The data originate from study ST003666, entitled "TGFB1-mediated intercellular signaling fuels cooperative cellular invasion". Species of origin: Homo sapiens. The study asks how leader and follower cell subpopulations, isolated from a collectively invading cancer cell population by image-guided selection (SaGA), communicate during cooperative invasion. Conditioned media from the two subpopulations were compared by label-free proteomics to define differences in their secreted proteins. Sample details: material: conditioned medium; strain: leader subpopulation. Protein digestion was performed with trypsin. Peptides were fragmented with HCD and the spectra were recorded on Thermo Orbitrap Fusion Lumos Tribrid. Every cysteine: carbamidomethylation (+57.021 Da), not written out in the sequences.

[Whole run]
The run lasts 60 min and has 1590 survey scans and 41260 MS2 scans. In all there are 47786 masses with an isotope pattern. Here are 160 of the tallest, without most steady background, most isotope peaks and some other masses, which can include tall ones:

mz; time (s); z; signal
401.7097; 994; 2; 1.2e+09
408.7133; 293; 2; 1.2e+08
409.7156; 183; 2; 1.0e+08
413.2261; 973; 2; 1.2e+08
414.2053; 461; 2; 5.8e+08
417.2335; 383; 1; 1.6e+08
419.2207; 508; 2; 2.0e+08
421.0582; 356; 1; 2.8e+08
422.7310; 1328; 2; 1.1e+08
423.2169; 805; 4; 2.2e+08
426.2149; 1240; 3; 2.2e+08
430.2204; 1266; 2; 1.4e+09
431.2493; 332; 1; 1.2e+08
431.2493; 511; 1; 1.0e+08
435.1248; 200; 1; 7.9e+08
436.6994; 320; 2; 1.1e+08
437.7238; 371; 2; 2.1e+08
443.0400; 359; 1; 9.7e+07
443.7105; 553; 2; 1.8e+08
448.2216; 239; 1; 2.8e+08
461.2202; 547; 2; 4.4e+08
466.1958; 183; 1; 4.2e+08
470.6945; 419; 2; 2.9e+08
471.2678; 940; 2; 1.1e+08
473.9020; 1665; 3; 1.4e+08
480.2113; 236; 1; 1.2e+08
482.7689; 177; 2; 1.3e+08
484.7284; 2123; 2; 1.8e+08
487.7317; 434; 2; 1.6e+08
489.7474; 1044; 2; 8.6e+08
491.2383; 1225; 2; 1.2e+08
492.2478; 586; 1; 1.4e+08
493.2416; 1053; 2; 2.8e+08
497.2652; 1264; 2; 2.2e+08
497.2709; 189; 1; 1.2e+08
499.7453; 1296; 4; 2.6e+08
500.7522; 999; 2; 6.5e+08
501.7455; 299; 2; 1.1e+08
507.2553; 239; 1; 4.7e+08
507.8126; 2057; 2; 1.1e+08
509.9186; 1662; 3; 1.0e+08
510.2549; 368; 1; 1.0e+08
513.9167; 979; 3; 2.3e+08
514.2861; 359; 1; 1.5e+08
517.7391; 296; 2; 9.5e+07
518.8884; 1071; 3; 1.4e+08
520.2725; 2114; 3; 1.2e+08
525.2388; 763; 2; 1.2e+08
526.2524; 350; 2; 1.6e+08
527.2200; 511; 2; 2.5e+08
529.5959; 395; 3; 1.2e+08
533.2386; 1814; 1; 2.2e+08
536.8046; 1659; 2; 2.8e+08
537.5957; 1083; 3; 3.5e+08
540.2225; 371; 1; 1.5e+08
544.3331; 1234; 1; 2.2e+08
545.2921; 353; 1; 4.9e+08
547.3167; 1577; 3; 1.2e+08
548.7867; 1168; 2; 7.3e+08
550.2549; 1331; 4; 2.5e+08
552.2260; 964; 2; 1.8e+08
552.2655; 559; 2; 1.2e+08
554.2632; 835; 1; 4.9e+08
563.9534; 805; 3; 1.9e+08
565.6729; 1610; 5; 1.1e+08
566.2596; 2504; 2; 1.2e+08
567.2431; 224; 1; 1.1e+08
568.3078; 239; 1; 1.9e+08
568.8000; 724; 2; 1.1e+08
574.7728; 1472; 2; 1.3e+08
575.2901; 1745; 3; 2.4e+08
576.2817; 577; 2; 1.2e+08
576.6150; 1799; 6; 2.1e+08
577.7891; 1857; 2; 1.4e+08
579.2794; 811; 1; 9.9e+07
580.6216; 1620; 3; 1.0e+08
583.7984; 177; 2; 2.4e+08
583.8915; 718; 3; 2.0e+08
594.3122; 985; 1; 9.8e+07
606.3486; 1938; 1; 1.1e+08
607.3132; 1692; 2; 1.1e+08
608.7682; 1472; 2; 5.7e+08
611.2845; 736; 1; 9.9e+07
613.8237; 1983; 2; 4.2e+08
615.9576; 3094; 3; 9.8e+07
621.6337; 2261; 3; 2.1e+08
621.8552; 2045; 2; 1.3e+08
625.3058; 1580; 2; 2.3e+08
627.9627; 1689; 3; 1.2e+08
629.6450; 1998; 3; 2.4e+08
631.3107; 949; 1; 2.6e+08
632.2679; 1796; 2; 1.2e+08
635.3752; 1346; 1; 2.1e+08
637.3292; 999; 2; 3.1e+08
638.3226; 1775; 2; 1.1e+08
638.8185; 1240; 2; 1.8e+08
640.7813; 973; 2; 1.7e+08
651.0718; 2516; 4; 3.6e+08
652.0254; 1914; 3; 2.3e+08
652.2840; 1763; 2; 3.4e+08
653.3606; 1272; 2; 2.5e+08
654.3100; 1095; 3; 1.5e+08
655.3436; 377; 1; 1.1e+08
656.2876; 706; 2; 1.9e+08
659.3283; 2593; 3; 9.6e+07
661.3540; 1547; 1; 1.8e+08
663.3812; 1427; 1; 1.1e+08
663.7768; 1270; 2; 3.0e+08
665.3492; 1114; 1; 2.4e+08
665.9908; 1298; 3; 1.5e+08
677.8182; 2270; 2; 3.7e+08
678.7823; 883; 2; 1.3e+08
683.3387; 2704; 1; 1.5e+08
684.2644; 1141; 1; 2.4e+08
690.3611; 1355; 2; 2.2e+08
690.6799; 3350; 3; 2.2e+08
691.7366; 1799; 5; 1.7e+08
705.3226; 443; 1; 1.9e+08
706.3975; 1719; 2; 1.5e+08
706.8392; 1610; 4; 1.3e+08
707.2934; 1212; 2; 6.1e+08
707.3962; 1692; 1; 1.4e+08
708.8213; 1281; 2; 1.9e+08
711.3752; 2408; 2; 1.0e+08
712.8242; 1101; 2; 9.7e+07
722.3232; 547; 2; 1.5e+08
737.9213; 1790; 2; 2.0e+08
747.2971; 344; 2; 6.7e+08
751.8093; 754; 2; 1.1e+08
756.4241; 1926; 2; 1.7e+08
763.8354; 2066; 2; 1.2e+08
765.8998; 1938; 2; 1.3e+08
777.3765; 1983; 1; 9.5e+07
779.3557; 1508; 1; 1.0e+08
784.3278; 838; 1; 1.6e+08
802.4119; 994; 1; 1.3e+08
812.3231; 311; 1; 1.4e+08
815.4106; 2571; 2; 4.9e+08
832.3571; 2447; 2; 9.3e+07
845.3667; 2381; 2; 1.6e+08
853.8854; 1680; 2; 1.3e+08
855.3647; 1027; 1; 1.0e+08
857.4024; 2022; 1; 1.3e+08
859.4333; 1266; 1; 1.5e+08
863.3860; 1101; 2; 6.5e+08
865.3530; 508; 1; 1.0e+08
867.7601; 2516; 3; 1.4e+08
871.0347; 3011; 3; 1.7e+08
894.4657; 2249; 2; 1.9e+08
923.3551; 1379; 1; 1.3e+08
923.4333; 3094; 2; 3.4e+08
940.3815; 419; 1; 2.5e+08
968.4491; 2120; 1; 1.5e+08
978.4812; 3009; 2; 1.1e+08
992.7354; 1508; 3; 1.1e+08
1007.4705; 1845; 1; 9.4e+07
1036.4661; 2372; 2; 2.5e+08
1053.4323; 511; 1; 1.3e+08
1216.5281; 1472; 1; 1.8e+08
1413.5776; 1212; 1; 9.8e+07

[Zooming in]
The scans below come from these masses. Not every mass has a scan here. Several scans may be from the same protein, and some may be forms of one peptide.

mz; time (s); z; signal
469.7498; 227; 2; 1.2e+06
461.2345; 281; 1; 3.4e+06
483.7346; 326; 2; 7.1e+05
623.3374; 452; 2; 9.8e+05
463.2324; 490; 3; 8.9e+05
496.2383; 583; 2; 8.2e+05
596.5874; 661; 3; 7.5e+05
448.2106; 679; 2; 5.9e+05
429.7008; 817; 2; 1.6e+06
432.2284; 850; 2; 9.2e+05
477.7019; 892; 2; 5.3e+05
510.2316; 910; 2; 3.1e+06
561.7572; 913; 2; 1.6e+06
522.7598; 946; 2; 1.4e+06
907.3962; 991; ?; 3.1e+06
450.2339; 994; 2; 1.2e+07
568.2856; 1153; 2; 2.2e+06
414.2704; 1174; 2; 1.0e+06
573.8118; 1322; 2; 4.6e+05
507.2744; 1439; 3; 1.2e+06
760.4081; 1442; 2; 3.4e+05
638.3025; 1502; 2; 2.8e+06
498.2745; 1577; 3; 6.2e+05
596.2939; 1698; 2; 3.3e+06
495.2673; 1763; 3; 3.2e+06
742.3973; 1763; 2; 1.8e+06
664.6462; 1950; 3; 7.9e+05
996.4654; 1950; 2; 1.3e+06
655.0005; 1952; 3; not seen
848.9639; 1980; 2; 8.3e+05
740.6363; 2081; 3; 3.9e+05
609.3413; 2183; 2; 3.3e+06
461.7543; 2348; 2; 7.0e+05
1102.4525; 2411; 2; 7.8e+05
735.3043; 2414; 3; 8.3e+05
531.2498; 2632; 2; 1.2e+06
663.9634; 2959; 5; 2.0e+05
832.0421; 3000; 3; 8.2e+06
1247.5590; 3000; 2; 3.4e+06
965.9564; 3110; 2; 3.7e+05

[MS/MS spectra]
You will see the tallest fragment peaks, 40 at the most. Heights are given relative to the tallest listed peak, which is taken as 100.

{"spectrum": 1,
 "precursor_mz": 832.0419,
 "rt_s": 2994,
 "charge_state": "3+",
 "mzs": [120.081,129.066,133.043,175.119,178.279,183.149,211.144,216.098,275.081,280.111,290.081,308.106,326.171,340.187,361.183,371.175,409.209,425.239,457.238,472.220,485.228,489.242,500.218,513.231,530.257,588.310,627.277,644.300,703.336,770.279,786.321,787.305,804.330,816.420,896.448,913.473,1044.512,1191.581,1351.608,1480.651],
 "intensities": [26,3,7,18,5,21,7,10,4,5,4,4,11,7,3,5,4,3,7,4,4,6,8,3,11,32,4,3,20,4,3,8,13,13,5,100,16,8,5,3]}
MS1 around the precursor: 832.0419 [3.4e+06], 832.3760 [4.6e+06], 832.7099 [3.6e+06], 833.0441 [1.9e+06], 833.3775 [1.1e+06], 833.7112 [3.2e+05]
Shortlist:
* TNTNVNCPIECFMPLDVQADR, 0.99
Protein: Fibronectin (FN1, P02751)
Annotation:
* 913.473 = y8
* 588.310 = y5
* 120.081 = F immonium
* 183.149 = int PI-CO
* 703.336 = y6
* 175.119 = y1
* 1044.512 = y9
* 804.330 = b7
* 816.420 = y7
* 530.257 = b5
* 326.171 = int PLD
* 216.098 = b2
* 787.305 = b7-NH3
* 500.218 = int CPIE
* 1191.581 = y10
* 340.187 = int PIE
* 457.238 = y8++
* 211.144 = int PI
* 133.043 = C(cam) immonium
* 489.242 = y4
* 280.111 = int CF-CO
* 1351.608 = y11
* 371.175 = int CPI
* 896.448 = y8-NH3
* 275.081 = int NC
* 627.277 = b6-NH3
* 308.106 = int CF
* 290.081 = int EC
* 1480.651 = y12
* 425.239 = int PLDV
* 513.231 = b5-NH3
* 786.321 = b7-H2O
* 361.183 = y3
* 644.300 = b6

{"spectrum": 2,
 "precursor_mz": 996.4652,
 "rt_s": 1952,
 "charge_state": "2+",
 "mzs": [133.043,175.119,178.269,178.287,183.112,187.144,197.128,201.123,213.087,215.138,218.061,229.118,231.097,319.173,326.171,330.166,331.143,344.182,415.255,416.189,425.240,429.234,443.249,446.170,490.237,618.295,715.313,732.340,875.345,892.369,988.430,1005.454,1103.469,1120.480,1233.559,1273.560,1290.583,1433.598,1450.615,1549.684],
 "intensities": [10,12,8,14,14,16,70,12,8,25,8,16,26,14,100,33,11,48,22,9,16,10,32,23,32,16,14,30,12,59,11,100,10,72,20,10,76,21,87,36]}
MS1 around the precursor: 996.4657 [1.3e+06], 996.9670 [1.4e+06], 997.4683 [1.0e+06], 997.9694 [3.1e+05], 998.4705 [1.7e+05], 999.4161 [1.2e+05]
Shortlist:
* LTEVVCGLDLCNQGNSGR, 0.99
Protein: Urokinase plasminogen activator surface receptor (PLAUR, Q03405)
Annotation:
* 326.171 = b3-H2O
* 1005.454 = y9
* 1450.615 = y13
* 1290.583 = y12
* 1120.480 = y10
* 197.128 = b2-H2O
* 892.369 = y8
* 344.182 = b3
* 1549.684 = y14
* 330.166 = int TEV
* 490.237 = y5
* 443.249 = b4
* 732.340 = y7
* 231.097 = int TE
* 215.138 = b2
* 446.170 = int CGLD
* 415.255 = a4
* 1433.598 = y13-NH3
* 1233.559 = y11
* 618.295 = y6
* 229.118 = int EV
* 425.240 = b4-H2O
* 187.144 = a2
* 319.173 = y3
* 715.313 = y7-NH3
* 201.123 = int EV-CO
* 175.119 = y1
* 875.345 = y8-NH3
* 988.430 = y9-NH3
* 331.143 = int CGL
* 133.043 = C(cam) immonium
* 1273.560 = y12-NH3
* 429.234 = int TEVV
* 416.189 = y4-NH3
* 213.087 = int TE-H2O
* 218.061 = int CG

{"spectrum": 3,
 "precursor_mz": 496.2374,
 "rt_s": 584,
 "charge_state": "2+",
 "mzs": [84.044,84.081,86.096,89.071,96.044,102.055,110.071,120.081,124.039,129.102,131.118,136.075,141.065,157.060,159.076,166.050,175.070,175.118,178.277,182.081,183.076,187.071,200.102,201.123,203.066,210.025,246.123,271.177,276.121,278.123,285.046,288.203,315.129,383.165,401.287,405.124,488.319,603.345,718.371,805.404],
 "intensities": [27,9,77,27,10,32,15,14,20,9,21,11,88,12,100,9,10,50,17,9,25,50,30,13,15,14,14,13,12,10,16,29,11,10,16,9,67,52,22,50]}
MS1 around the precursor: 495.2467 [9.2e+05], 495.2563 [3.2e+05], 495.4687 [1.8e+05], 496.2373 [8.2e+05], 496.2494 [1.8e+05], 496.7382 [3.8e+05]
Shortlist:
* GESDDSILR, 0.99
Protein: Small ribosomal subunit protein eS21 (RPS21, P63220)
Annotation:
* 159.076 = a2
* 86.096 = L/I immonium
* 488.319 = y4
* 603.345 = y5
* 805.404 = y7
* 187.071 = b2
* 175.118 = y1
* 102.055 = E immonium
* 288.203 = y2
* 84.044 = E-H2O immonium
* 718.371 = y6
* 401.287 = y3
* 203.066 = int SD
* 271.177 = y2-NH3
* 201.123 = int SI
* 175.070 = int SD-CO
* 405.124 = int SDDS

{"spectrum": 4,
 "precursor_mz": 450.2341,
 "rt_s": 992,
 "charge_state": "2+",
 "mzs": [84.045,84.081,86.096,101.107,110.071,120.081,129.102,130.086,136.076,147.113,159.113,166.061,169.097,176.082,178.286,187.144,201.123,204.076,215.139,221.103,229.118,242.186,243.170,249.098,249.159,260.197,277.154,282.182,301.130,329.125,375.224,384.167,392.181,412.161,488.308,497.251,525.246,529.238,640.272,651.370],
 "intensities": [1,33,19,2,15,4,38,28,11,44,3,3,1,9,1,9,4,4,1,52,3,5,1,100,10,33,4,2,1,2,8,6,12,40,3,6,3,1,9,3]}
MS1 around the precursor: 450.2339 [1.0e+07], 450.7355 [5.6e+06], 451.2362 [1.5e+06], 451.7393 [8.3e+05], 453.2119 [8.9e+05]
Shortlist:
* [Gln->pyro-Glu]-QHYIDLK, 0.99
Protein: Nucleoside diphosphate kinase B (NME2, P22392) (or a close relative)
Annotation:
* 249.098 = b2
* 221.103 = a2
* 147.113 = y1
* 412.161 = b3
* 129.102 = y1-H2O
* 84.081 = K-NH3 immonium
* 260.197 = y2
* 130.086 = y1-NH3
* 86.096 = L/I immonium
* 110.071 = H immonium
* 392.181 = int YID
* 136.076 = Y immonium
* 249.159 = int YI-CO
* 640.272 = b5
* 375.224 = y3
* 384.167 = a3
* 497.251 = a4
* 242.186 = y2-H2O
* 277.154 = int YI
* 201.123 = int ID-CO
* 488.308 = y4
* 525.246 = b4
* 651.370 = y5
* 229.118 = int ID
* 101.107 = K immonium
* 243.170 = y2-NH3
* 84.045 = a1
* 301.130 = int HY
* 529.238 = int HYID

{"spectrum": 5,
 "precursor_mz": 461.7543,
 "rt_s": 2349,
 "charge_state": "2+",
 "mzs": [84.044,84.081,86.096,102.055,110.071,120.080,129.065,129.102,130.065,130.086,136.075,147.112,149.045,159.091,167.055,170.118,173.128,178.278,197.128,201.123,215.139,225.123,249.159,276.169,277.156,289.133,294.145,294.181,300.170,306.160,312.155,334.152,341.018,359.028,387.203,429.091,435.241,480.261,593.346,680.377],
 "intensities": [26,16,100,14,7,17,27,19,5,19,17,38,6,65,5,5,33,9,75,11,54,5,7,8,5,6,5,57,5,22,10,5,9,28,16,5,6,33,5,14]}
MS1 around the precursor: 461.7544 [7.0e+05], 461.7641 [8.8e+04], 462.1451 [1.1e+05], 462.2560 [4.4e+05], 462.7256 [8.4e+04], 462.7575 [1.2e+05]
Shortlist:
* EISLWFK, 0.99
Protein: Nucleoside diphosphate kinase B (NME2, P22392)
Annotation:
* 86.096 = L/I immonium
* 159.091 = W immonium
* 294.181 = y2
* 215.139 = a2
* 147.112 = y1
* 480.261 = y3
* 173.128 = int IS-CO
* 84.044 = E-H2O immonium
* 306.160 = int WF-CO
* 129.102 = y1-H2O
* 130.086 = y1-NH3
* 120.080 = F immonium
* 387.203 = int SLW
* 84.081 = K-NH3 immonium
* 680.377 = y5
* 102.055 = a1
* 201.123 = int IS
* 312.155 = b3-H2O
* 276.169 = y2-H2O
* 225.123 = b2-H2O
* 593.346 = y4
* 300.170 = int LW
* 277.156 = y2-NH3
* 334.152 = int WF

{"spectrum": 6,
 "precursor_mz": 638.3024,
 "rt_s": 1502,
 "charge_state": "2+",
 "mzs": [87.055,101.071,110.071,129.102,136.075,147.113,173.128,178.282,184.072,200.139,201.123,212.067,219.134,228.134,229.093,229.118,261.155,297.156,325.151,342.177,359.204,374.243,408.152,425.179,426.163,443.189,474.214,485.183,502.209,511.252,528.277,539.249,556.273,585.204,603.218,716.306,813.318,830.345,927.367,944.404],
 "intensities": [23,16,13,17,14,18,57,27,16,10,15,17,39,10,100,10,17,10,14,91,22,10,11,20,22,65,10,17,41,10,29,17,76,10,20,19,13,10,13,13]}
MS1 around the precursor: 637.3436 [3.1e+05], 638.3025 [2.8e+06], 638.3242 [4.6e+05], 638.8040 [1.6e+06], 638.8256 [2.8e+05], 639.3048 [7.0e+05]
Shortlist:
* NNLCPSGSNIIS, 0.99
Protein: CD81 antigen (CD81, P60033)
Annotation:
* 229.093 = b2
* 342.177 = b3
* 556.273 = int PSGSNI
* 443.189 = int PSGSN
* 502.209 = b4
* 219.134 = y2
* 87.055 = a1
* 485.183 = b4-NH3
* 212.067 = b2-NH3
* 201.123 = y2-H2O
* 325.151 = b3-NH3
* 813.318 = b8-NH3
* 927.367 = b9-NH3
* 200.139 = int NL-CO
* 228.134 = int NL
* 474.214 = a4
* 830.345 = b8

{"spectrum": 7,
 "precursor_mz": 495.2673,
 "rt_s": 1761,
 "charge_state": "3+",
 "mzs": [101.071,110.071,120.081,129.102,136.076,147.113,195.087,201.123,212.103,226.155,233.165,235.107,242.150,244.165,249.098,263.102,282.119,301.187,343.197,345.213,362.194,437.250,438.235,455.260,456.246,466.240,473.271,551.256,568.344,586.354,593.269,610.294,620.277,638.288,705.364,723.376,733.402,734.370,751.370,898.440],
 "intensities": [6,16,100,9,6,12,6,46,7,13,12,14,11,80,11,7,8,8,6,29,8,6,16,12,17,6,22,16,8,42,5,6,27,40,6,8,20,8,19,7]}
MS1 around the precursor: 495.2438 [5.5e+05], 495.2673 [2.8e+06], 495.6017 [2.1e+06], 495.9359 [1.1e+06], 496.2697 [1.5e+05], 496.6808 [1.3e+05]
Shortlist:
* DLQHGSLFLQTPK, 0.99
Protein: L-lactate dehydrogenase B chain (LDHB, P07195)
Annotation:
* 120.081 = F immonium
* 244.165 = y2
* 201.123 = a2
* 586.354 = y5
* 638.288 = b6
* 345.213 = y3
* 620.277 = b6-H2O
* 473.271 = y4
* 751.370 = b7
* 456.246 = y4-NH3
* 551.256 = b5
* 110.071 = H immonium
* 226.155 = y2-H2O
* 455.260 = y4-H2O
* 147.113 = y1
* 242.150 = int LQ
* 129.102 = y1-H2O
* 723.376 = a7
* 568.344 = y5-H2O
* 282.119 = int HGS
* 898.440 = b8
* 101.071 = Q immonium
* 343.197 = int LQT
* 610.294 = a6
* 195.087 = int HG

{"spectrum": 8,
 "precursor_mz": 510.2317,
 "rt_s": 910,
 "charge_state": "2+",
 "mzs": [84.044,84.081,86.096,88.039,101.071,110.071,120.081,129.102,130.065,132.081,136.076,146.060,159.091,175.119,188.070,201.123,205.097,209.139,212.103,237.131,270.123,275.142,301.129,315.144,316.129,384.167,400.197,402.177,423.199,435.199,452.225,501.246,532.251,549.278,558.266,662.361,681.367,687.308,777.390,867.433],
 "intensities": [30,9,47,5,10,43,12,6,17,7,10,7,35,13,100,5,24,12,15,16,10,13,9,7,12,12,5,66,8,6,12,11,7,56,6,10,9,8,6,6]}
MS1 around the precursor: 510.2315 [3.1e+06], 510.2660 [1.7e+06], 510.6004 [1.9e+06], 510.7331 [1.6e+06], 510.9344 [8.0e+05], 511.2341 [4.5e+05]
Shortlist:
* TYHVGEQW, 0.99
Protein: Fibronectin (FN1, P02751)
Annotation:
* 402.177 = b3
* 110.071 = H immonium
* 159.091 = W immonium
* 84.044 = E-H2O immonium
* 205.097 = y1
* 316.129 = y2-NH3
* 384.167 = b3-H2O
* 501.246 = b4
* 101.071 = Q immonium
* 136.076 = Y immonium
* 687.308 = b6
* 423.199 = int HVGE
* 315.144 = y2-H2O
* 558.266 = b5
* 400.197 = int YHV

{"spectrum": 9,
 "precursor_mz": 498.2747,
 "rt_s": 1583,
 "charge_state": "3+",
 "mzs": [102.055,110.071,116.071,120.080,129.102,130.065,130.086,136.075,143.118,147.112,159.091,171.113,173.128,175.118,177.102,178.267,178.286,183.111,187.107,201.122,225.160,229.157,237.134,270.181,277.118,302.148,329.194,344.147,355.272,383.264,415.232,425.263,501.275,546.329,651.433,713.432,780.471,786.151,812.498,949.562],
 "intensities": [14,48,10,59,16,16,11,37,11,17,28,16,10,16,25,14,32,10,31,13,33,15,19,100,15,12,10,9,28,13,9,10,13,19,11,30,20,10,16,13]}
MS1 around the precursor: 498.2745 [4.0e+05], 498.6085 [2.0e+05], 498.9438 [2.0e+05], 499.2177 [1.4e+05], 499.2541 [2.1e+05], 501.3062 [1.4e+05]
Shortlist:
* LDDTVHVVIATPGR, 0.95
Protein: Probable ATP-dependent RNA helicase DDX6 (DDX6, P26196)
Annotation:
* 110.071 = H immonium
* 713.432 = y7
* 175.118 = y1
* 812.498 = y8
* 949.562 = y9
* 201.122 = a2
* 501.275 = y5
* 329.194 = y3
* 344.147 = b3

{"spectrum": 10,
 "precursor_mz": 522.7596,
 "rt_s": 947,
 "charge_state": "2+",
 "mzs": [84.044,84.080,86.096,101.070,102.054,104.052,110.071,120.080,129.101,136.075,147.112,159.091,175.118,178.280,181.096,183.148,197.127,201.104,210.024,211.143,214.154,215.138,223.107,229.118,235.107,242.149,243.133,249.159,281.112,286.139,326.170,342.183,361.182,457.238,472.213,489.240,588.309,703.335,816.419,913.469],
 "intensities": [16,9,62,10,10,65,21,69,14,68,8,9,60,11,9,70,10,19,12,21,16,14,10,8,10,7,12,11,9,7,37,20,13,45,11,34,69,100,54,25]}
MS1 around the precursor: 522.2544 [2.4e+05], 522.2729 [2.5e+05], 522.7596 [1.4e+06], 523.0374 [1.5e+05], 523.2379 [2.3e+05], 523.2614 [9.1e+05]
Against scan 1, this peptide measures about 1449.60 Da lighter. Shared peaks include scan 1's y1, y3, y4, y5, y6, y7, y8 and y8++.
Shortlist:
* MPLDVQADR, 0.99
Protein: Fibronectin (FN1, P02751)
Annotation:
* 703.335 = y6
* 183.148 = int PL-CO
* 588.309 = y5
* 104.052 = M immonium
* 86.096 = L/I immonium
* 175.118 = y1
* 816.419 = y7
* 457.238 = y8++
* 326.170 = int PLD
* 489.240 = y4
* 913.469 = y8
* 211.143 = int PL
* 342.183 = b3
* 201.104 = a2
* 84.044 = Q-NH3 immonium
* 361.182 = y3
* 472.213 = y4-NH3
* 101.070 = Q immonium
* 229.118 = int LD

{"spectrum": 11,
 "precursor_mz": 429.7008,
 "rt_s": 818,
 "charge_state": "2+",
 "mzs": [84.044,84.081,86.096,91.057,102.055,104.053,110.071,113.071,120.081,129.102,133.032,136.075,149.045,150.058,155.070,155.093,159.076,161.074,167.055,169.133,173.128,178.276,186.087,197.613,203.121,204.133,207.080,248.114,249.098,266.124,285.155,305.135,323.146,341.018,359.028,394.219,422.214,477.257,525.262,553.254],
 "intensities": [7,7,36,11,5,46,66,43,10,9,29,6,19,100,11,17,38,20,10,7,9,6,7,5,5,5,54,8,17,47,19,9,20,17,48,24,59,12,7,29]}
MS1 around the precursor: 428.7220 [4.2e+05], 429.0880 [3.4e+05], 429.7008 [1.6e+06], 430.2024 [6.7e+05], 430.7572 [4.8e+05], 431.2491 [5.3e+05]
Shortlist:
* HQGVMVGM, 0.99
Protein: Actin, cytoplasmic 2 (ACTG1, P63261) (or a close relative)
Annotation:
* 150.058 = y1
* 110.071 = H immonium
* 422.214 = b4
* 207.080 = y2
* 266.124 = b2
* 104.053 = M immonium
* 553.254 = b5
* 394.219 = a4
* 323.146 = b3
* 285.155 = int QGV
* 249.098 = b2-NH3
* 305.135 = b3-H2O
* 248.114 = b2-H2O
* 84.044 = Q-NH3 immonium
* 525.262 = a5
* 186.087 = int QG

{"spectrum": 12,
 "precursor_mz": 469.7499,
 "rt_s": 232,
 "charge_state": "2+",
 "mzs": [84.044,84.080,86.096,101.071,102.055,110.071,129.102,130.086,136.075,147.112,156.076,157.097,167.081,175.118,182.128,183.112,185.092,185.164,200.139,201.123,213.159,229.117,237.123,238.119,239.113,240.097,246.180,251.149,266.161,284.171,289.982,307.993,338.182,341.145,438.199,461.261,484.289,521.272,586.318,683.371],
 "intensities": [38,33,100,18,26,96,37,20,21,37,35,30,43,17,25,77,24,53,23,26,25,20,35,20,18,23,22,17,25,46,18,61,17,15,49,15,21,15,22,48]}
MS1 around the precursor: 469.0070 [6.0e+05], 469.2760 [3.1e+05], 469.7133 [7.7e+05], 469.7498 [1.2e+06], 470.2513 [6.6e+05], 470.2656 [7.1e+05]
Shortlist:
* PSAPPQDVK, 0.99
Protein: Receptor-type tyrosine-protein phosphatase S (PTPRS, Q13332)
Annotation:
* 438.199 = int PPQD
* 683.371 = y6
* 167.081 = b2-H2O
* 84.044 = Q-NH3 immonium
* 129.102 = y1-H2O
* 147.112 = y1
* 84.080 = K-NH3 immonium
* 157.097 = a2
* 185.092 = b2
* 246.180 = y2
* 586.318 = y5
* 130.086 = y1-NH3
* 238.119 = b3-H2O
* 101.071 = Q immonium
* 341.145 = int PQD

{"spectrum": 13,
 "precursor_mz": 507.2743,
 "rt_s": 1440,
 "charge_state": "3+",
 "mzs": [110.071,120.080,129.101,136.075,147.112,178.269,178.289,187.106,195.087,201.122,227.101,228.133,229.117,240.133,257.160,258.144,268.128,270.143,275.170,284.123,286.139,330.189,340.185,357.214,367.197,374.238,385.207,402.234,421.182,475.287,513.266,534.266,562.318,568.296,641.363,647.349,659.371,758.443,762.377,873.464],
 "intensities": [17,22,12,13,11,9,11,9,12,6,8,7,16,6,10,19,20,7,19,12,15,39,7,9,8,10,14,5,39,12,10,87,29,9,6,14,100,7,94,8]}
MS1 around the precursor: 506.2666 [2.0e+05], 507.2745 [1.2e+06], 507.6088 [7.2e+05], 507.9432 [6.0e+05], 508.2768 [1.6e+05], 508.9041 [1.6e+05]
Shortlist:
* HGPEILDVPSTVQK, 0.99
Protein: Fibronectin (FN1, P02751)
Annotation:
* 659.371 = y6
* 762.377 = b7
* 534.266 = b5
* 421.182 = b4
* 330.189 = y6++
* 562.318 = y5
* 268.128 = int PST-H2O
* 258.144 = y2-NH3
* 275.170 = y2
* 110.071 = H immonium
* 229.117 = int LD
* 286.139 = int PST
* 647.349 = b6
* 385.207 = int VPST
* 195.087 = b2
* 129.101 = y1-H2O
* 475.287 = y4
* 284.123 = int GPE
* 147.112 = y1
* 257.160 = y2-H2O
* 374.238 = y3
* 513.266 = int PSTVQ
* 568.296 = int PEILD
* 357.214 = y3-NH3
* 873.464 = y8
* 227.101 = int PE
* 228.133 = int VQ
* 758.443 = y7
* 340.185 = int PEI
* 641.363 = y6-H2O
* 201.122 = int TV

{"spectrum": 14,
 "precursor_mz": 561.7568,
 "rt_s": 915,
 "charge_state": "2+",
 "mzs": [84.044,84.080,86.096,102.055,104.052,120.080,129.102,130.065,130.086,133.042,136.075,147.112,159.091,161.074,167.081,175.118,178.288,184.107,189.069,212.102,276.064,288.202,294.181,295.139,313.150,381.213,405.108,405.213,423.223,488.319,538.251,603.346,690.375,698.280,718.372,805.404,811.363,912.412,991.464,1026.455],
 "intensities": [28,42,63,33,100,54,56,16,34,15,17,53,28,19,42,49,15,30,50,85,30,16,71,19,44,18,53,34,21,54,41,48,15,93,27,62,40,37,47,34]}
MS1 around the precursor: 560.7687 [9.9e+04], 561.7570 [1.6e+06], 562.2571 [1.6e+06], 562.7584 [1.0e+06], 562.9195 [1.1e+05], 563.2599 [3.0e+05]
Compared with scan 3, the neutral mass is about 131.04 Da heavier. Recurring here: that scan's y1, y2, y4, y5, y6 and y7.
Shortlist:
* MGESDDSILR, 0.99
Protein: Small ribosomal subunit protein eS21 (RPS21, P63220)
Annotation:
* 104.052 = M immonium
* 86.096 = L/I immonium
* 805.404 = y7
* 488.319 = y4
* 189.069 = b2
* 175.118 = y1
* 603.346 = y5
* 991.464 = y9
* 102.055 = E immonium
* 84.044 = E-H2O immonium
* 718.372 = y6
* 161.074 = a2
* 288.202 = y2

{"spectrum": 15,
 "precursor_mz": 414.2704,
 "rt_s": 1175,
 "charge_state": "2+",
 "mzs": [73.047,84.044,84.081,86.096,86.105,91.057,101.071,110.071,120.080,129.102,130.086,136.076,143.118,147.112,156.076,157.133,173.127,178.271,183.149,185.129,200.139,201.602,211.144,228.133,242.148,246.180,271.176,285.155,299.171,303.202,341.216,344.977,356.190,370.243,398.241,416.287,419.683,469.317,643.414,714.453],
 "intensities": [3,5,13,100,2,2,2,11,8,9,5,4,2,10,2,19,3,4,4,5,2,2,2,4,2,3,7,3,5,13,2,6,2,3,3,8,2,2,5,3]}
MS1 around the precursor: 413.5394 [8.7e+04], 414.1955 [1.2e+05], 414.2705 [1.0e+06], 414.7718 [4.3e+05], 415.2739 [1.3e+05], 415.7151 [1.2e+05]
Shortlist:
* LAGGIIGVK, 0.99
Protein: Heterogeneous nuclear ribonucleoprotein K (HNRNPK, P61978)
Annotation:
* 86.096 = L/I immonium
* 157.133 = a2
* 303.202 = y3
* 84.081 = K-NH3 immonium
* 147.112 = y1
* 129.102 = y1-H2O
* 416.287 = y4
* 271.176 = a4
* 299.171 = b4
* 643.414 = y7
* 130.086 = y1-NH3
* 185.129 = b2
* 228.133 = int GGI
* 714.453 = y8
* 246.180 = y2
* 242.148 = b3
* 341.216 = int GGII

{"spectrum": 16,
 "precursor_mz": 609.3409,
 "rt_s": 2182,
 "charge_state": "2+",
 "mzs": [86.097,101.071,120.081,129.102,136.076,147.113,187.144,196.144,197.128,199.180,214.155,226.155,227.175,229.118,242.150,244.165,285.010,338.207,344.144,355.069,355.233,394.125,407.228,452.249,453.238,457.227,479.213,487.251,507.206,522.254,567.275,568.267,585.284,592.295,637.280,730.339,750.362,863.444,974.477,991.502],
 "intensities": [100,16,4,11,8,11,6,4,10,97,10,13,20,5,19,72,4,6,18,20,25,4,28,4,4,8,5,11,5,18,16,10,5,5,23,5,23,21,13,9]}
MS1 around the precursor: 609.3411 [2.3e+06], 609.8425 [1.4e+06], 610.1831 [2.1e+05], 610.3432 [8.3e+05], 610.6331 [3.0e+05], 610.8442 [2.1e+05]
Shortlist:
* IIQLLDDYPK, 0.99
Protein: Large ribosomal subunit protein uL10 (RPLP0, P05388) (or a close relative)
Annotation:
* 86.097 = L/I immonium
* 199.180 = a2
* 244.165 = y2
* 407.228 = y3
* 355.233 = b3
* 750.362 = y6
* 637.280 = y5
* 863.444 = y7
* 227.175 = b2
* 242.150 = int IQ
* 522.254 = y4
* 344.144 = int LDD
* 101.071 = Q immonium
* 226.155 = y2-H2O
* 974.477 = y8-NH3
* 147.113 = y1
* 129.102 = y1-H2O
* 487.251 = y8-H2O++
* 214.155 = int IQ-CO
* 991.502 = y8
* 136.076 = Y immonium
* 457.227 = int LLDD
* 338.207 = b3-NH3
* 507.206 = int LDDY
* 229.118 = int LD
* 394.125 = int DDY

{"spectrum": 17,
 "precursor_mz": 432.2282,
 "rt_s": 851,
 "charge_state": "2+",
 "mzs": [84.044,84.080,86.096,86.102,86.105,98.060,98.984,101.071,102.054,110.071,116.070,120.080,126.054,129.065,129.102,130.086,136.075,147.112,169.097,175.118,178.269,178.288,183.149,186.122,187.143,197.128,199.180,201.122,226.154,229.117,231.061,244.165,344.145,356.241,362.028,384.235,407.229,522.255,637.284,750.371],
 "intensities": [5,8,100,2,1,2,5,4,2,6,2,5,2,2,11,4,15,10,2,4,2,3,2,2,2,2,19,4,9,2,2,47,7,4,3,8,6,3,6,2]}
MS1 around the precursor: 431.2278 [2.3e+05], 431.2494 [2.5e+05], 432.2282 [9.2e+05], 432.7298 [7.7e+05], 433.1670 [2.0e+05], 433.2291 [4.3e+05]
Compared with scan 16, the neutral mass is about 354.23 Da lighter. Recurring here: that scan's y1, y2, y3, y4, y5 and y6.
Shortlist:
* LLDDYPK, 0.99
Protein: Large ribosomal subunit protein uL10 (RPLP0, P05388) (or a close relative)
Annotation:
* 86.096 = L/I immonium
* 244.165 = y2
* 199.180 = a2
* 136.075 = Y immonium
* 129.102 = y1-H2O
* 147.112 = y1
* 226.154 = y2-H2O
* 84.080 = K-NH3 immonium
* 344.145 = int LDD
* 637.284 = y5
* 407.229 = y3
* 130.086 = y1-NH3
* 201.122 = int LD-CO
* 522.255 = y4
* 229.117 = int LD
* 231.061 = int DD
* 750.371 = y6

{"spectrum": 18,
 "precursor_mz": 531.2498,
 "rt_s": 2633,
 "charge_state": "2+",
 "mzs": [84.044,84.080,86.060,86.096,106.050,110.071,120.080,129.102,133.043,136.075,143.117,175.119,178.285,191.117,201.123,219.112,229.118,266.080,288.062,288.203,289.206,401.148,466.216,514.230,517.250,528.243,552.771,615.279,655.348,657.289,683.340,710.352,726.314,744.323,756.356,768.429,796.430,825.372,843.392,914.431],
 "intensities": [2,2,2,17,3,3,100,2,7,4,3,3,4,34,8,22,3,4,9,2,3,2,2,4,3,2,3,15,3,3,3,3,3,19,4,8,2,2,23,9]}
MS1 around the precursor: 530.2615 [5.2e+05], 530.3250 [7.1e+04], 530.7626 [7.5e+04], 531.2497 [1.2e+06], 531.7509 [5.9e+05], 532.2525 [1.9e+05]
Shortlist: no confident match

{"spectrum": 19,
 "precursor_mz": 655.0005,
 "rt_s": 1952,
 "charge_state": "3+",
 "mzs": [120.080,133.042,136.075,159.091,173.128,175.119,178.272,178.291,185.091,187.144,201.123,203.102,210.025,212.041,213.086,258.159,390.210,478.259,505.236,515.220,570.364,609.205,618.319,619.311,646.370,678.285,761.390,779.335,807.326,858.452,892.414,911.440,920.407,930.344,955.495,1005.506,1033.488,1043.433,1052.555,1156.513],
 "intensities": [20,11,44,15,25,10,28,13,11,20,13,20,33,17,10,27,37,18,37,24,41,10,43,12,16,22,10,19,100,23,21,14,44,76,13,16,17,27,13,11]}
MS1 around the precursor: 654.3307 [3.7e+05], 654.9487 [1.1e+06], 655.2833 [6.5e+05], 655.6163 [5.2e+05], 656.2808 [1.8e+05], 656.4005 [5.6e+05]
Shortlist:
* SLSCVAHGVPPPDVICVR, 0.90
Protein: Intercellular adhesion molecule 5 (ICAM5, Q9UMF0)
Annotation:
* 173.128 = a2
* 858.452 = y7
* 478.259 = y8++
* 646.370 = y5
* 911.440 = b9
* 201.123 = b2
* 955.495 = y8
* 1052.555 = y9
* 133.042 = C(cam) immonium
* 175.119 = y1
* 761.390 = y6

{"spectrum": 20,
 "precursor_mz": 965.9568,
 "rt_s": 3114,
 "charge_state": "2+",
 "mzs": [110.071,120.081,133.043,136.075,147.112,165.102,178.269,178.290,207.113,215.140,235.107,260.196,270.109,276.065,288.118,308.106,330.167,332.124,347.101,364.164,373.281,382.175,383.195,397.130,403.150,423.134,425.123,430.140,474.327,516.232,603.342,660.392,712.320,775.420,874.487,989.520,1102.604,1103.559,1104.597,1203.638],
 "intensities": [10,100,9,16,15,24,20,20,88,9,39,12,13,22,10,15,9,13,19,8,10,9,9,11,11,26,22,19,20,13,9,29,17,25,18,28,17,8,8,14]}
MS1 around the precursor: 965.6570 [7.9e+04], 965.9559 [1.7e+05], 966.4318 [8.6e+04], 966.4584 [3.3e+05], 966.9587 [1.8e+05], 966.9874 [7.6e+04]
Shortlist:
* SFFCDATLDVDGETLIK, 0.99
Protein: Intercellular adhesion molecule 5 (ICAM5, Q9UMF0)
Annotation:
* 120.081 = F immonium
* 207.113 = a2
* 235.107 = b2
* 660.392 = y6
* 989.520 = y9
* 423.134 = int FCD
* 775.420 = y7
* 276.065 = int CD
* 474.327 = y4
* 347.101 = int CDA
* 874.487 = y8
* 1102.604 = y10
* 308.106 = int FC
* 147.112 = y1
* 1203.638 = y11
* 270.109 = int DAT-H2O
* 260.196 = y2
* 288.118 = int DAT
* 373.281 = y3
* 382.175 = b3
* 330.167 = int TLD
* 133.043 = C(cam) immonium
* 215.140 = int TL
* 364.164 = b3-H2O

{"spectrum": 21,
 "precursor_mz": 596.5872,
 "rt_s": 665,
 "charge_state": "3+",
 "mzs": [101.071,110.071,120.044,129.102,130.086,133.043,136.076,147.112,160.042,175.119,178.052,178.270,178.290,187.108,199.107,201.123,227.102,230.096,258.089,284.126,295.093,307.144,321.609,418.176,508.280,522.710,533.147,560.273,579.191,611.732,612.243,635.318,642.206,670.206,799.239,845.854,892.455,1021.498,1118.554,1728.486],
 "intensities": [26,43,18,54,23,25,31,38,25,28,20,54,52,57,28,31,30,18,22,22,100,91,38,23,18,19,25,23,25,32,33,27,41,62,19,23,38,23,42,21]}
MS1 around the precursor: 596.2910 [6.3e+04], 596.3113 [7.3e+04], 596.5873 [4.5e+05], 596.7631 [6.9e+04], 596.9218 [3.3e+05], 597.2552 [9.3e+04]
Shortlist:
* PCDCHPEGSLSLQCK, 0.99
Protein: Laminin subunit gamma-1 (LAMC1, P11047)
Annotation:
* 307.144 = y2
* 670.206 = b5
* 129.102 = y1-H2O
* 110.071 = H immonium
* 1118.554 = y10
* 147.112 = y1
* 892.455 = y8
* 611.732 = b11-H2O++
* 635.318 = y5
* 101.071 = Q immonium
* 133.043 = C(cam) immonium
* 533.147 = b4
* 418.176 = y3-NH3
* 845.854 = y14++
* 1021.498 = y9
* 130.086 = y1-NH3
* 258.089 = b2
* 284.126 = int PEG
* 230.096 = a2

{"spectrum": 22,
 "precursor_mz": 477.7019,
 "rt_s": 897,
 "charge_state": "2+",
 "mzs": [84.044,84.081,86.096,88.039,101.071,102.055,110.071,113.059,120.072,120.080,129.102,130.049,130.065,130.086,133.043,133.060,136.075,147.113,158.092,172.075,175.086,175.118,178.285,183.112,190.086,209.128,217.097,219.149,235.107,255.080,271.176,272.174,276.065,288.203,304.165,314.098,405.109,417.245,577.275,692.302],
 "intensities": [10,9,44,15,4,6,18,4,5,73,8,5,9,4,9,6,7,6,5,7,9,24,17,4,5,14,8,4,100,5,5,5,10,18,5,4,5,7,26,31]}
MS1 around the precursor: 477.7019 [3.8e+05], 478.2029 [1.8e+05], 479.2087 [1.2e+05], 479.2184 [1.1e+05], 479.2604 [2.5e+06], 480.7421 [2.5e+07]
Shortlist:
* DFDCELR, 0.99
Protein: Heterogeneous nuclear ribonucleoprotein K (HNRNPK, P61978)
Annotation:
* 235.107 = a2
* 120.080 = F immonium
* 86.096 = L/I immonium
* 692.302 = y5
* 577.275 = y4
* 175.118 = y1
* 288.203 = y2
* 88.039 = a1
* 84.044 = E-H2O immonium
* 276.065 = int DC
* 133.043 = C(cam) immonium
* 417.245 = y3
* 102.055 = E immonium
* 405.109 = int DCE
* 158.092 = y1-NH3
* 271.176 = y2-NH3

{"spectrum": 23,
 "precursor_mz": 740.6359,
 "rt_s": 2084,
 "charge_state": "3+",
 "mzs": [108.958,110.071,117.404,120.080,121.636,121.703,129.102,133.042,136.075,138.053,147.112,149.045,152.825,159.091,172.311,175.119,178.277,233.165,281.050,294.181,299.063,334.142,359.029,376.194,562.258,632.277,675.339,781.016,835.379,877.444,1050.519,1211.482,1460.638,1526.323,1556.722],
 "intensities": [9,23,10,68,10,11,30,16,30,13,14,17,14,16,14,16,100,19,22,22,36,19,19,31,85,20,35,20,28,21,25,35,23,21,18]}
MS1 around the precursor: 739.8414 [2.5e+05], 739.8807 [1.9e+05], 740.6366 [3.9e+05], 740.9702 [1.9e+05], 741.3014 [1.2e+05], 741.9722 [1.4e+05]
Shortlist:
* PYQGWM[Oxidation]MVDCTCLGEGSGR, 0.45
* PYQGWMM[Oxidation]VDCTCLGEGSGR, 0.40
The doubt is over which residue is modified.
Protein: Fibronectin (FN1, P02751)
Annotation under the best match:
* 562.258 = y6
* 1211.482 = y11
* 675.339 = y7
* 376.194 = y4
* 136.075 = Y immonium
* 835.379 = y8
* 632.277 = b5
* 133.042 = C(cam) immonium
* 159.091 = W immonium
* 175.119 = y1

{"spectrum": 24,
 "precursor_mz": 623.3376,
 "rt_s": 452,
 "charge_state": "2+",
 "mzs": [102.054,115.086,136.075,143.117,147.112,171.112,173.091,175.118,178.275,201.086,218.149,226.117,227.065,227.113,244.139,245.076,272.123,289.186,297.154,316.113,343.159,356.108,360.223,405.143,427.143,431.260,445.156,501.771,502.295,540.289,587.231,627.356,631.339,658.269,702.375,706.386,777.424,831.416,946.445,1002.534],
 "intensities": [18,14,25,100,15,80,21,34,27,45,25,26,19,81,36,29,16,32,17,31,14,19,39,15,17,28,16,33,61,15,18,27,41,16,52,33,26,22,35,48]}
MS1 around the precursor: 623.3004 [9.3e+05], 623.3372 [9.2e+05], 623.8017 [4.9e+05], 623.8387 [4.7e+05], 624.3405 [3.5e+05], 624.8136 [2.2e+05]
Shortlist:
* SRPQAPITGYR, 0.75
Protein: Fibronectin (FN1, P02751), if the peptide is right
Annotation:
* 227.113 = b2-NH3
* 1002.534 = y9
* 244.139 = b2
* 175.118 = y1
* 501.771 = y9++
* 706.386 = y6
* 777.424 = y7
* 136.075 = Y immonium
* 297.154 = int PQA
* 540.289 = b5

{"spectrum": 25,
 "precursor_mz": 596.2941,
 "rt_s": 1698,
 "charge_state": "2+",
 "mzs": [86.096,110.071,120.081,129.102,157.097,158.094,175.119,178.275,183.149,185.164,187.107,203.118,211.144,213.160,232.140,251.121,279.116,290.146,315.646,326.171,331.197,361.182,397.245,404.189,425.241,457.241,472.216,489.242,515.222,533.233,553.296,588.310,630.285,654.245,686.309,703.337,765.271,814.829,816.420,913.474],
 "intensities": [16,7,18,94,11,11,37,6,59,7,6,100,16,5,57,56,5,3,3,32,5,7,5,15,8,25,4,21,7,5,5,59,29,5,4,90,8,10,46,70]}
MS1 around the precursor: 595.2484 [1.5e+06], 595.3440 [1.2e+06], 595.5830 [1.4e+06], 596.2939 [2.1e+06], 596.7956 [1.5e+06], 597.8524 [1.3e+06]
Against scan 10, the neutral mass is about 147.07 Da heavier. The peaks in common include scan 10's y1, y3, y4, y5, y7, y8 and y8++.
Shortlist:
* FMPLDVQADR, 0.99
Protein: Fibronectin (FN1, P02751)
Annotation:
* 913.474 = y8
* 183.149 = int PL-CO
* 588.310 = y5
* 251.121 = a2
* 816.420 = y7
* 175.119 = y1
* 326.171 = int PLD
* 457.241 = y8++
* 489.242 = y4
* 120.081 = F immonium
* 211.144 = int PL
* 86.096 = L/I immonium
* 158.094 = y1-NH3
* 425.241 = int PLDV
* 361.182 = y3
* 279.116 = b2
* 553.296 = int PLDVQ
* 472.216 = y4-NH3
* 686.309 = y6-NH3
* 290.146 = y2

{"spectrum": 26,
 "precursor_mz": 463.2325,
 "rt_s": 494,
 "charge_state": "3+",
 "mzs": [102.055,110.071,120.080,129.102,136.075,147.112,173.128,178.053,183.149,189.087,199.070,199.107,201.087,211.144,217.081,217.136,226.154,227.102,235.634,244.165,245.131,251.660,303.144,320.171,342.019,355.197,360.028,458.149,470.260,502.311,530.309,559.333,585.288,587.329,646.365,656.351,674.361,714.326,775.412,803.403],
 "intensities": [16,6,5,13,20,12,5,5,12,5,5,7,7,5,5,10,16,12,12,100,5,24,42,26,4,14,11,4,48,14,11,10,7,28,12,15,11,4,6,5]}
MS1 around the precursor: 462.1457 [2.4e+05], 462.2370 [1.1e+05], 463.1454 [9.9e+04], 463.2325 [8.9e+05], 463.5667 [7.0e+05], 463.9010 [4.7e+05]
Shortlist:
* YRPLGSEDPEPK, 0.99
Protein: Receptor-type tyrosine-protein phosphatase S (PTPRS, Q13332)
Annotation:
* 244.165 = y2
* 470.260 = y4
* 303.144 = b2-NH3
* 587.329 = b5
* 320.171 = b2
* 136.075 = Y immonium
* 226.154 = y2-H2O
* 102.055 = E immonium
* 656.351 = b6-H2O
* 355.197 = y3-H2O
* 502.311 = a4
* 129.102 = y1-H2O
* 183.149 = int PL-CO
* 227.102 = int PE
* 646.365 = a6
* 235.634 = y4++
* 147.112 = y1
* 530.309 = b4
* 674.361 = b6
* 559.333 = a5
* 199.107 = int PE-CO
* 585.288 = y5
* 775.412 = a7
* 217.081 = int SE
* 803.403 = b7
* 199.070 = int SE-H2O
* 189.087 = int SE-CO
* 211.144 = int PL
* 714.326 = y6

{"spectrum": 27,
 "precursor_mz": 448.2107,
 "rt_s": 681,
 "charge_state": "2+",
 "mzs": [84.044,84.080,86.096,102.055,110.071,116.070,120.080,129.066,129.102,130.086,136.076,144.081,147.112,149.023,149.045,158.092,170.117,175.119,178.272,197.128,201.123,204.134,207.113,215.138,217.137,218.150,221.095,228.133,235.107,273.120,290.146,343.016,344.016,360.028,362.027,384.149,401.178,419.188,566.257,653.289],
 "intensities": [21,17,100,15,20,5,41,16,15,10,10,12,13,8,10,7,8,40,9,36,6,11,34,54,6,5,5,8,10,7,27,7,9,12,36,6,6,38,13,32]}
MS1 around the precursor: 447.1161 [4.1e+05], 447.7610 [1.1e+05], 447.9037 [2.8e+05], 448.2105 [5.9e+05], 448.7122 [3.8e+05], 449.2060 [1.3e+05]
Shortlist:
* EISFEDR, 0.99
Protein: Filamin-A (FLNA, P21333)
Annotation:
* 86.096 = L/I immonium
* 215.138 = a2
* 120.080 = F immonium
* 175.119 = y1
* 419.188 = y3
* 207.113 = int SF-CO
* 653.289 = y5
* 290.146 = y2
* 84.044 = E-H2O immonium
* 102.055 = a1
* 566.257 = y4
* 235.107 = int SF
* 158.092 = y1-NH3
* 273.120 = y2-NH3
* 401.178 = y3-H2O
* 201.123 = int IS

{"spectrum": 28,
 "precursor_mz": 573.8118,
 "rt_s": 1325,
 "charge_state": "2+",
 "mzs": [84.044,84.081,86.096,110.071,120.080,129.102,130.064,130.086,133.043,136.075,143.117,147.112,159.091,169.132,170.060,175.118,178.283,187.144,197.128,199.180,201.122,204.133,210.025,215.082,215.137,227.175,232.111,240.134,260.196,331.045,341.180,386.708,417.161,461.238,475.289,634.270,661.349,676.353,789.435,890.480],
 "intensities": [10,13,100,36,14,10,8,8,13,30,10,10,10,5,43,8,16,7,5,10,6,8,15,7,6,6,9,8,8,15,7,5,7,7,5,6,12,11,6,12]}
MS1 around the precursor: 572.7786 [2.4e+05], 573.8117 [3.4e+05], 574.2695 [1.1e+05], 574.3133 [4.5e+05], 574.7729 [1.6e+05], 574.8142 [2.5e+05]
Shortlist:
* ILCVGETGLGK, 0.40
* ILCVGETGIGK, 0.40
The I/L forms fit the peaks equally well.
Protein: Septin-11 (SEPTIN11, Q9NVA2) (or a close relative)
Annotation under the best match:
* 86.096 = L/I immonium
* 84.081 = K-NH3 immonium
* 133.043 = C(cam) immonium
* 661.349 = y7
* 199.180 = a2
* 129.102 = y1-H2O
* 147.112 = y1
* 84.044 = E-H2O immonium
* 204.133 = y2
* 130.086 = y1-NH3
* 227.175 = b2
* 475.289 = y5

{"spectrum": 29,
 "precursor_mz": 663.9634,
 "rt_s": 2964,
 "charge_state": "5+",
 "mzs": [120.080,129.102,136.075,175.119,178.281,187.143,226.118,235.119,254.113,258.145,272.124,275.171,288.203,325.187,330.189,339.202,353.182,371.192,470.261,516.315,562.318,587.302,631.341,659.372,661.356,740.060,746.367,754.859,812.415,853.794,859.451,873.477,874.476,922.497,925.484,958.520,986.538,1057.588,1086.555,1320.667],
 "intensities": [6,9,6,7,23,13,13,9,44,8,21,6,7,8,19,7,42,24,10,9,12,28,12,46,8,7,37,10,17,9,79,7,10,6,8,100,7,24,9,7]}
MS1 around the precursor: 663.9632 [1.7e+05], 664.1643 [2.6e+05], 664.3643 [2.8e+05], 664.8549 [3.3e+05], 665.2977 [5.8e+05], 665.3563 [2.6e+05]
Against scan 13, this peptide measures about 1795.98 Da heavier. Shared peaks include scan 13's y2, y5, y6 and y6++.
Shortlist:
* KTDELPQLVTLPHPNLHGPEILDVPSTVQK, 0.90
Protein: Fibronectin (FN1, P02751)
Annotation:
* 958.520 = b17-H2O++
* 659.372 = y6
* 587.302 = b5
* 330.189 = y6++
* 812.415 = b7
* 562.318 = y5
* 129.102 = y1-H2O
* 325.187 = int PNL
* 258.145 = y2-NH3
* 339.202 = int LPQ
* 275.171 = y2
* 922.497 = y17++

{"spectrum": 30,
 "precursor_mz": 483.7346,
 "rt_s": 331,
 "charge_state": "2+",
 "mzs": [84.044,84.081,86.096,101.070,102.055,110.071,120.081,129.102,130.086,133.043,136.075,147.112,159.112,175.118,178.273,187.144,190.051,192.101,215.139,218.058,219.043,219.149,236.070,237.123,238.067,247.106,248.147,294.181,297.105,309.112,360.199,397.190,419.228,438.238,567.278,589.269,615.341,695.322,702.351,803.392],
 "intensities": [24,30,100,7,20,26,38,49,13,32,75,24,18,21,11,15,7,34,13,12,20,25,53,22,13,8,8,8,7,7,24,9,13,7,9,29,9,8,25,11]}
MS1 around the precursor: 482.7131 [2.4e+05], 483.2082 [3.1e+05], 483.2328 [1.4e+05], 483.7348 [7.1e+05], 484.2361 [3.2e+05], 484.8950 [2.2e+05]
Shortlist:
* YTLNDNAR, 0.99
Protein: Fibronectin (FN1, P02751)
Annotation:
* 86.096 = L/I immonium
* 136.075 = Y immonium
* 589.269 = y5
* 702.351 = y6
* 360.199 = y3
* 237.123 = a2
* 175.118 = y1
* 803.392 = y7
* 247.106 = b2-H2O

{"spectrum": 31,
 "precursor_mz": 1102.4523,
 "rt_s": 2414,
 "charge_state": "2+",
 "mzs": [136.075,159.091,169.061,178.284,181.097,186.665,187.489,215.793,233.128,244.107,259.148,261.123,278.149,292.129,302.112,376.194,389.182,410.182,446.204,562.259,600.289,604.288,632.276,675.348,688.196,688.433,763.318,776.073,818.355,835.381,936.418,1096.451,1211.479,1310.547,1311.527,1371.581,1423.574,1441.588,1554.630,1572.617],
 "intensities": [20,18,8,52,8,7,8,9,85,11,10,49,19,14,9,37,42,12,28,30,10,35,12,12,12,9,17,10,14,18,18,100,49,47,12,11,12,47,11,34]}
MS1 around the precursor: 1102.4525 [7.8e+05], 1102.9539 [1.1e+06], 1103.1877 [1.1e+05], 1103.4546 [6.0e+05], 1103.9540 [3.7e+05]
Shortlist:
* PYQGWMMVDCTCLGEGSGR, 0.99
Protein: Fibronectin (FN1, P02751)
Annotation:
* 1096.451 = y10
* 233.128 = a2
* 261.123 = b2
* 1211.479 = y11
* 1441.588 = y13
* 1310.547 = y12
* 389.182 = b3
* 376.194 = y4
* 1572.617 = y14
* 562.259 = y6
* 446.204 = b4
* 136.075 = Y immonium
* 936.418 = y9
* 159.091 = W immonium
* 763.318 = b6
* 292.129 = int YQ
* 1423.574 = y13-H2O
* 675.348 = y7
* 1554.630 = y14-H2O
* 244.107 = int GW

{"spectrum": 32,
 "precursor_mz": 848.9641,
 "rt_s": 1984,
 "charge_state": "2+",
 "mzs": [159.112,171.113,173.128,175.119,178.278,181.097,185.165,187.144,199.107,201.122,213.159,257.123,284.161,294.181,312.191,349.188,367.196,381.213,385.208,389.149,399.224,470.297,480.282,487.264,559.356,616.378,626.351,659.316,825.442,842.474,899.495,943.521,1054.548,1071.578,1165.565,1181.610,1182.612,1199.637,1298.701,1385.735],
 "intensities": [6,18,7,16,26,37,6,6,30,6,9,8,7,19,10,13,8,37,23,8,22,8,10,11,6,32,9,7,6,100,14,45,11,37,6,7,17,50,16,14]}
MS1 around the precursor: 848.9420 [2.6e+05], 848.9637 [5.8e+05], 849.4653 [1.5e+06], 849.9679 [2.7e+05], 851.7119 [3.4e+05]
Shortlist:
* PTLSVQQTPEGSLLAR, 0.99
Protein: Receptor-type tyrosine-protein phosphatase S (PTPRS, Q13332)
Annotation:
* 842.474 = y8
* 1199.637 = y11
* 943.521 = y9
* 1071.578 = y10
* 181.097 = b2-H2O
* 381.213 = b4-H2O
* 616.378 = y6
* 199.107 = b2
* 399.224 = b4
* 294.181 = b3-H2O
* 171.113 = a2
* 1182.612 = y11-NH3
* 175.119 = y1
* 1298.701 = y12
* 1385.735 = y13
* 1054.548 = y10-NH3
* 480.282 = b5-H2O
* 312.191 = b3
* 626.351 = b6
* 257.123 = int QQ
* 173.128 = int LS-CO
* 825.442 = y8-NH3
* 201.122 = int LS
* 559.356 = y5

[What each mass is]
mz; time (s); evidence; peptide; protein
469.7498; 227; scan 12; PSAPPQDVK; PTPRS
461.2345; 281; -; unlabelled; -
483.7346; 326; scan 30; YTLNDNAR; FN1
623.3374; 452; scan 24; SRPQAPITGYR (uncertain); FN1, if the peptide is right
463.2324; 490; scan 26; YRPLGSEDPEPK; PTPRS
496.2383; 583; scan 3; GESDDSILR; RPS21
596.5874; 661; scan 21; PCDCHPEGSLSLQCK; LAMC1
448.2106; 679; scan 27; EISFEDR; FLNA
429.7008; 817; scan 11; HQGVMVGM; ACTG1 (or a close relative)
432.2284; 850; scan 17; LLDDYPK; RPLP0 (or a close relative)
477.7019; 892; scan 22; DFDCELR; HNRNPK
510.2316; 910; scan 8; TYHVGEQW; FN1
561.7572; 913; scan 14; MGESDDSILR; RPS21
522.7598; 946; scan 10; MPLDVQADR; FN1
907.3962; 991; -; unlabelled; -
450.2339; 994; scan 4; [Gln->pyro-Glu]-QHYIDLK; NME2 (or a close relative)
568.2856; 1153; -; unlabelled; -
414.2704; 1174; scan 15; LAGGIIGVK; HNRNPK
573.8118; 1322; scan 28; ILCVGETGLGK (I or L uncertain); SEPTIN11 (or a close relative)
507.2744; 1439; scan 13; HGPEILDVPSTVQK; FN1
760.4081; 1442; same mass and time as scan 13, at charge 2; HGPEILDVPSTVQK; FN1
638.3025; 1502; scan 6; NNLCPSGSNIIS; CD81
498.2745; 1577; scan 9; LDDTVHVVIATPGR; DDX6
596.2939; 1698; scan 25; FMPLDVQADR; FN1
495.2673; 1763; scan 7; DLQHGSLFLQTPK; LDHB
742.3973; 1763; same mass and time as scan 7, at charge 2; DLQHGSLFLQTPK; LDHB
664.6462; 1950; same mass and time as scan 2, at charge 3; LTEVVCGLDLCNQGNSGR; PLAUR
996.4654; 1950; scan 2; LTEVVCGLDLCNQGNSGR; PLAUR
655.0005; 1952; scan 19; SLSCVAHGVPPPDVICVR; ICAM5
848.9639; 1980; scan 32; PTLSVQQTPEGSLLAR; PTPRS
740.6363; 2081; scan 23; PYQGWM[Oxidation]MVDCTCLGEGSGR (site uncertain); FN1
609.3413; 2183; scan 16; IIQLLDDYPK; RPLP0 (or a close relative)
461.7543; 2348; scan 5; EISLWFK; NME2
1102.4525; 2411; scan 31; PYQGWMMVDCTCLGEGSGR; FN1
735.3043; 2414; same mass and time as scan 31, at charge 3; PYQGWMMVDCTCLGEGSGR; FN1
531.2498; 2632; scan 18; unlabelled; -
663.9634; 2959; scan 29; KTDELPQLVTLPHPNLHGPEILDVPSTVQK; FN1
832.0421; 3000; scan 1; TNTNVNCPIECFMPLDVQADR; FN1
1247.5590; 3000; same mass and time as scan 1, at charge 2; TNTNVNCPIECFMPLDVQADR; FN1
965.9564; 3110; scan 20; SFFCDATLDVDGETLIK; ICAM5

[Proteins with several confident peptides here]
- Scans 1, 8, 10, 13, 23, 25, 29, 30 and 31: 8 peptides of Fibronectin (FN1, P02751). These scans cover residues 204-222, 1975-1982, 2081-2110, 2392-2399 and 2452-2472 of its 2477 residues. Scan 24 may belong here too.
- Scans 3 and 14: 2 peptides of Small ribosomal subunit protein eS21 (RPS21, P63220). These scans cover residues 62-71 of its 83 residues.
- Scans 4 and 5: 2 peptides of Nucleoside diphosphate kinase B (NME2, P22392). These scans cover residues 50-56 and 129-135 of its 152 residues. 1 of the peptides could also come from a close relative.
- Scans 12, 26 and 32: 3 peptides of Receptor-type tyrosine-protein phosphatase S (PTPRS, Q13332). These scans cover residues 618-626, 658-669 and 836-851 of its 1948 residues.
- Scans 15 and 22: 2 peptides of Heterogeneous nuclear ribonucleoprotein K (HNRNPK, P61978). These scans cover residues 142-148 and 155-163 of its 463 residues.
- Scans 16 and 17: 2 peptides of Large ribosomal subunit protein uL10 (RPLP0, P05388). These scans cover residues 17-26 of its 317 residues. Each could also come from a close relative.
- Scans 19 and 20: 2 peptides of Intercellular adhesion molecule 5 (ICAM5, Q9UMF0). These scans cover residues 380-396 and 511-528 of its 924 residues.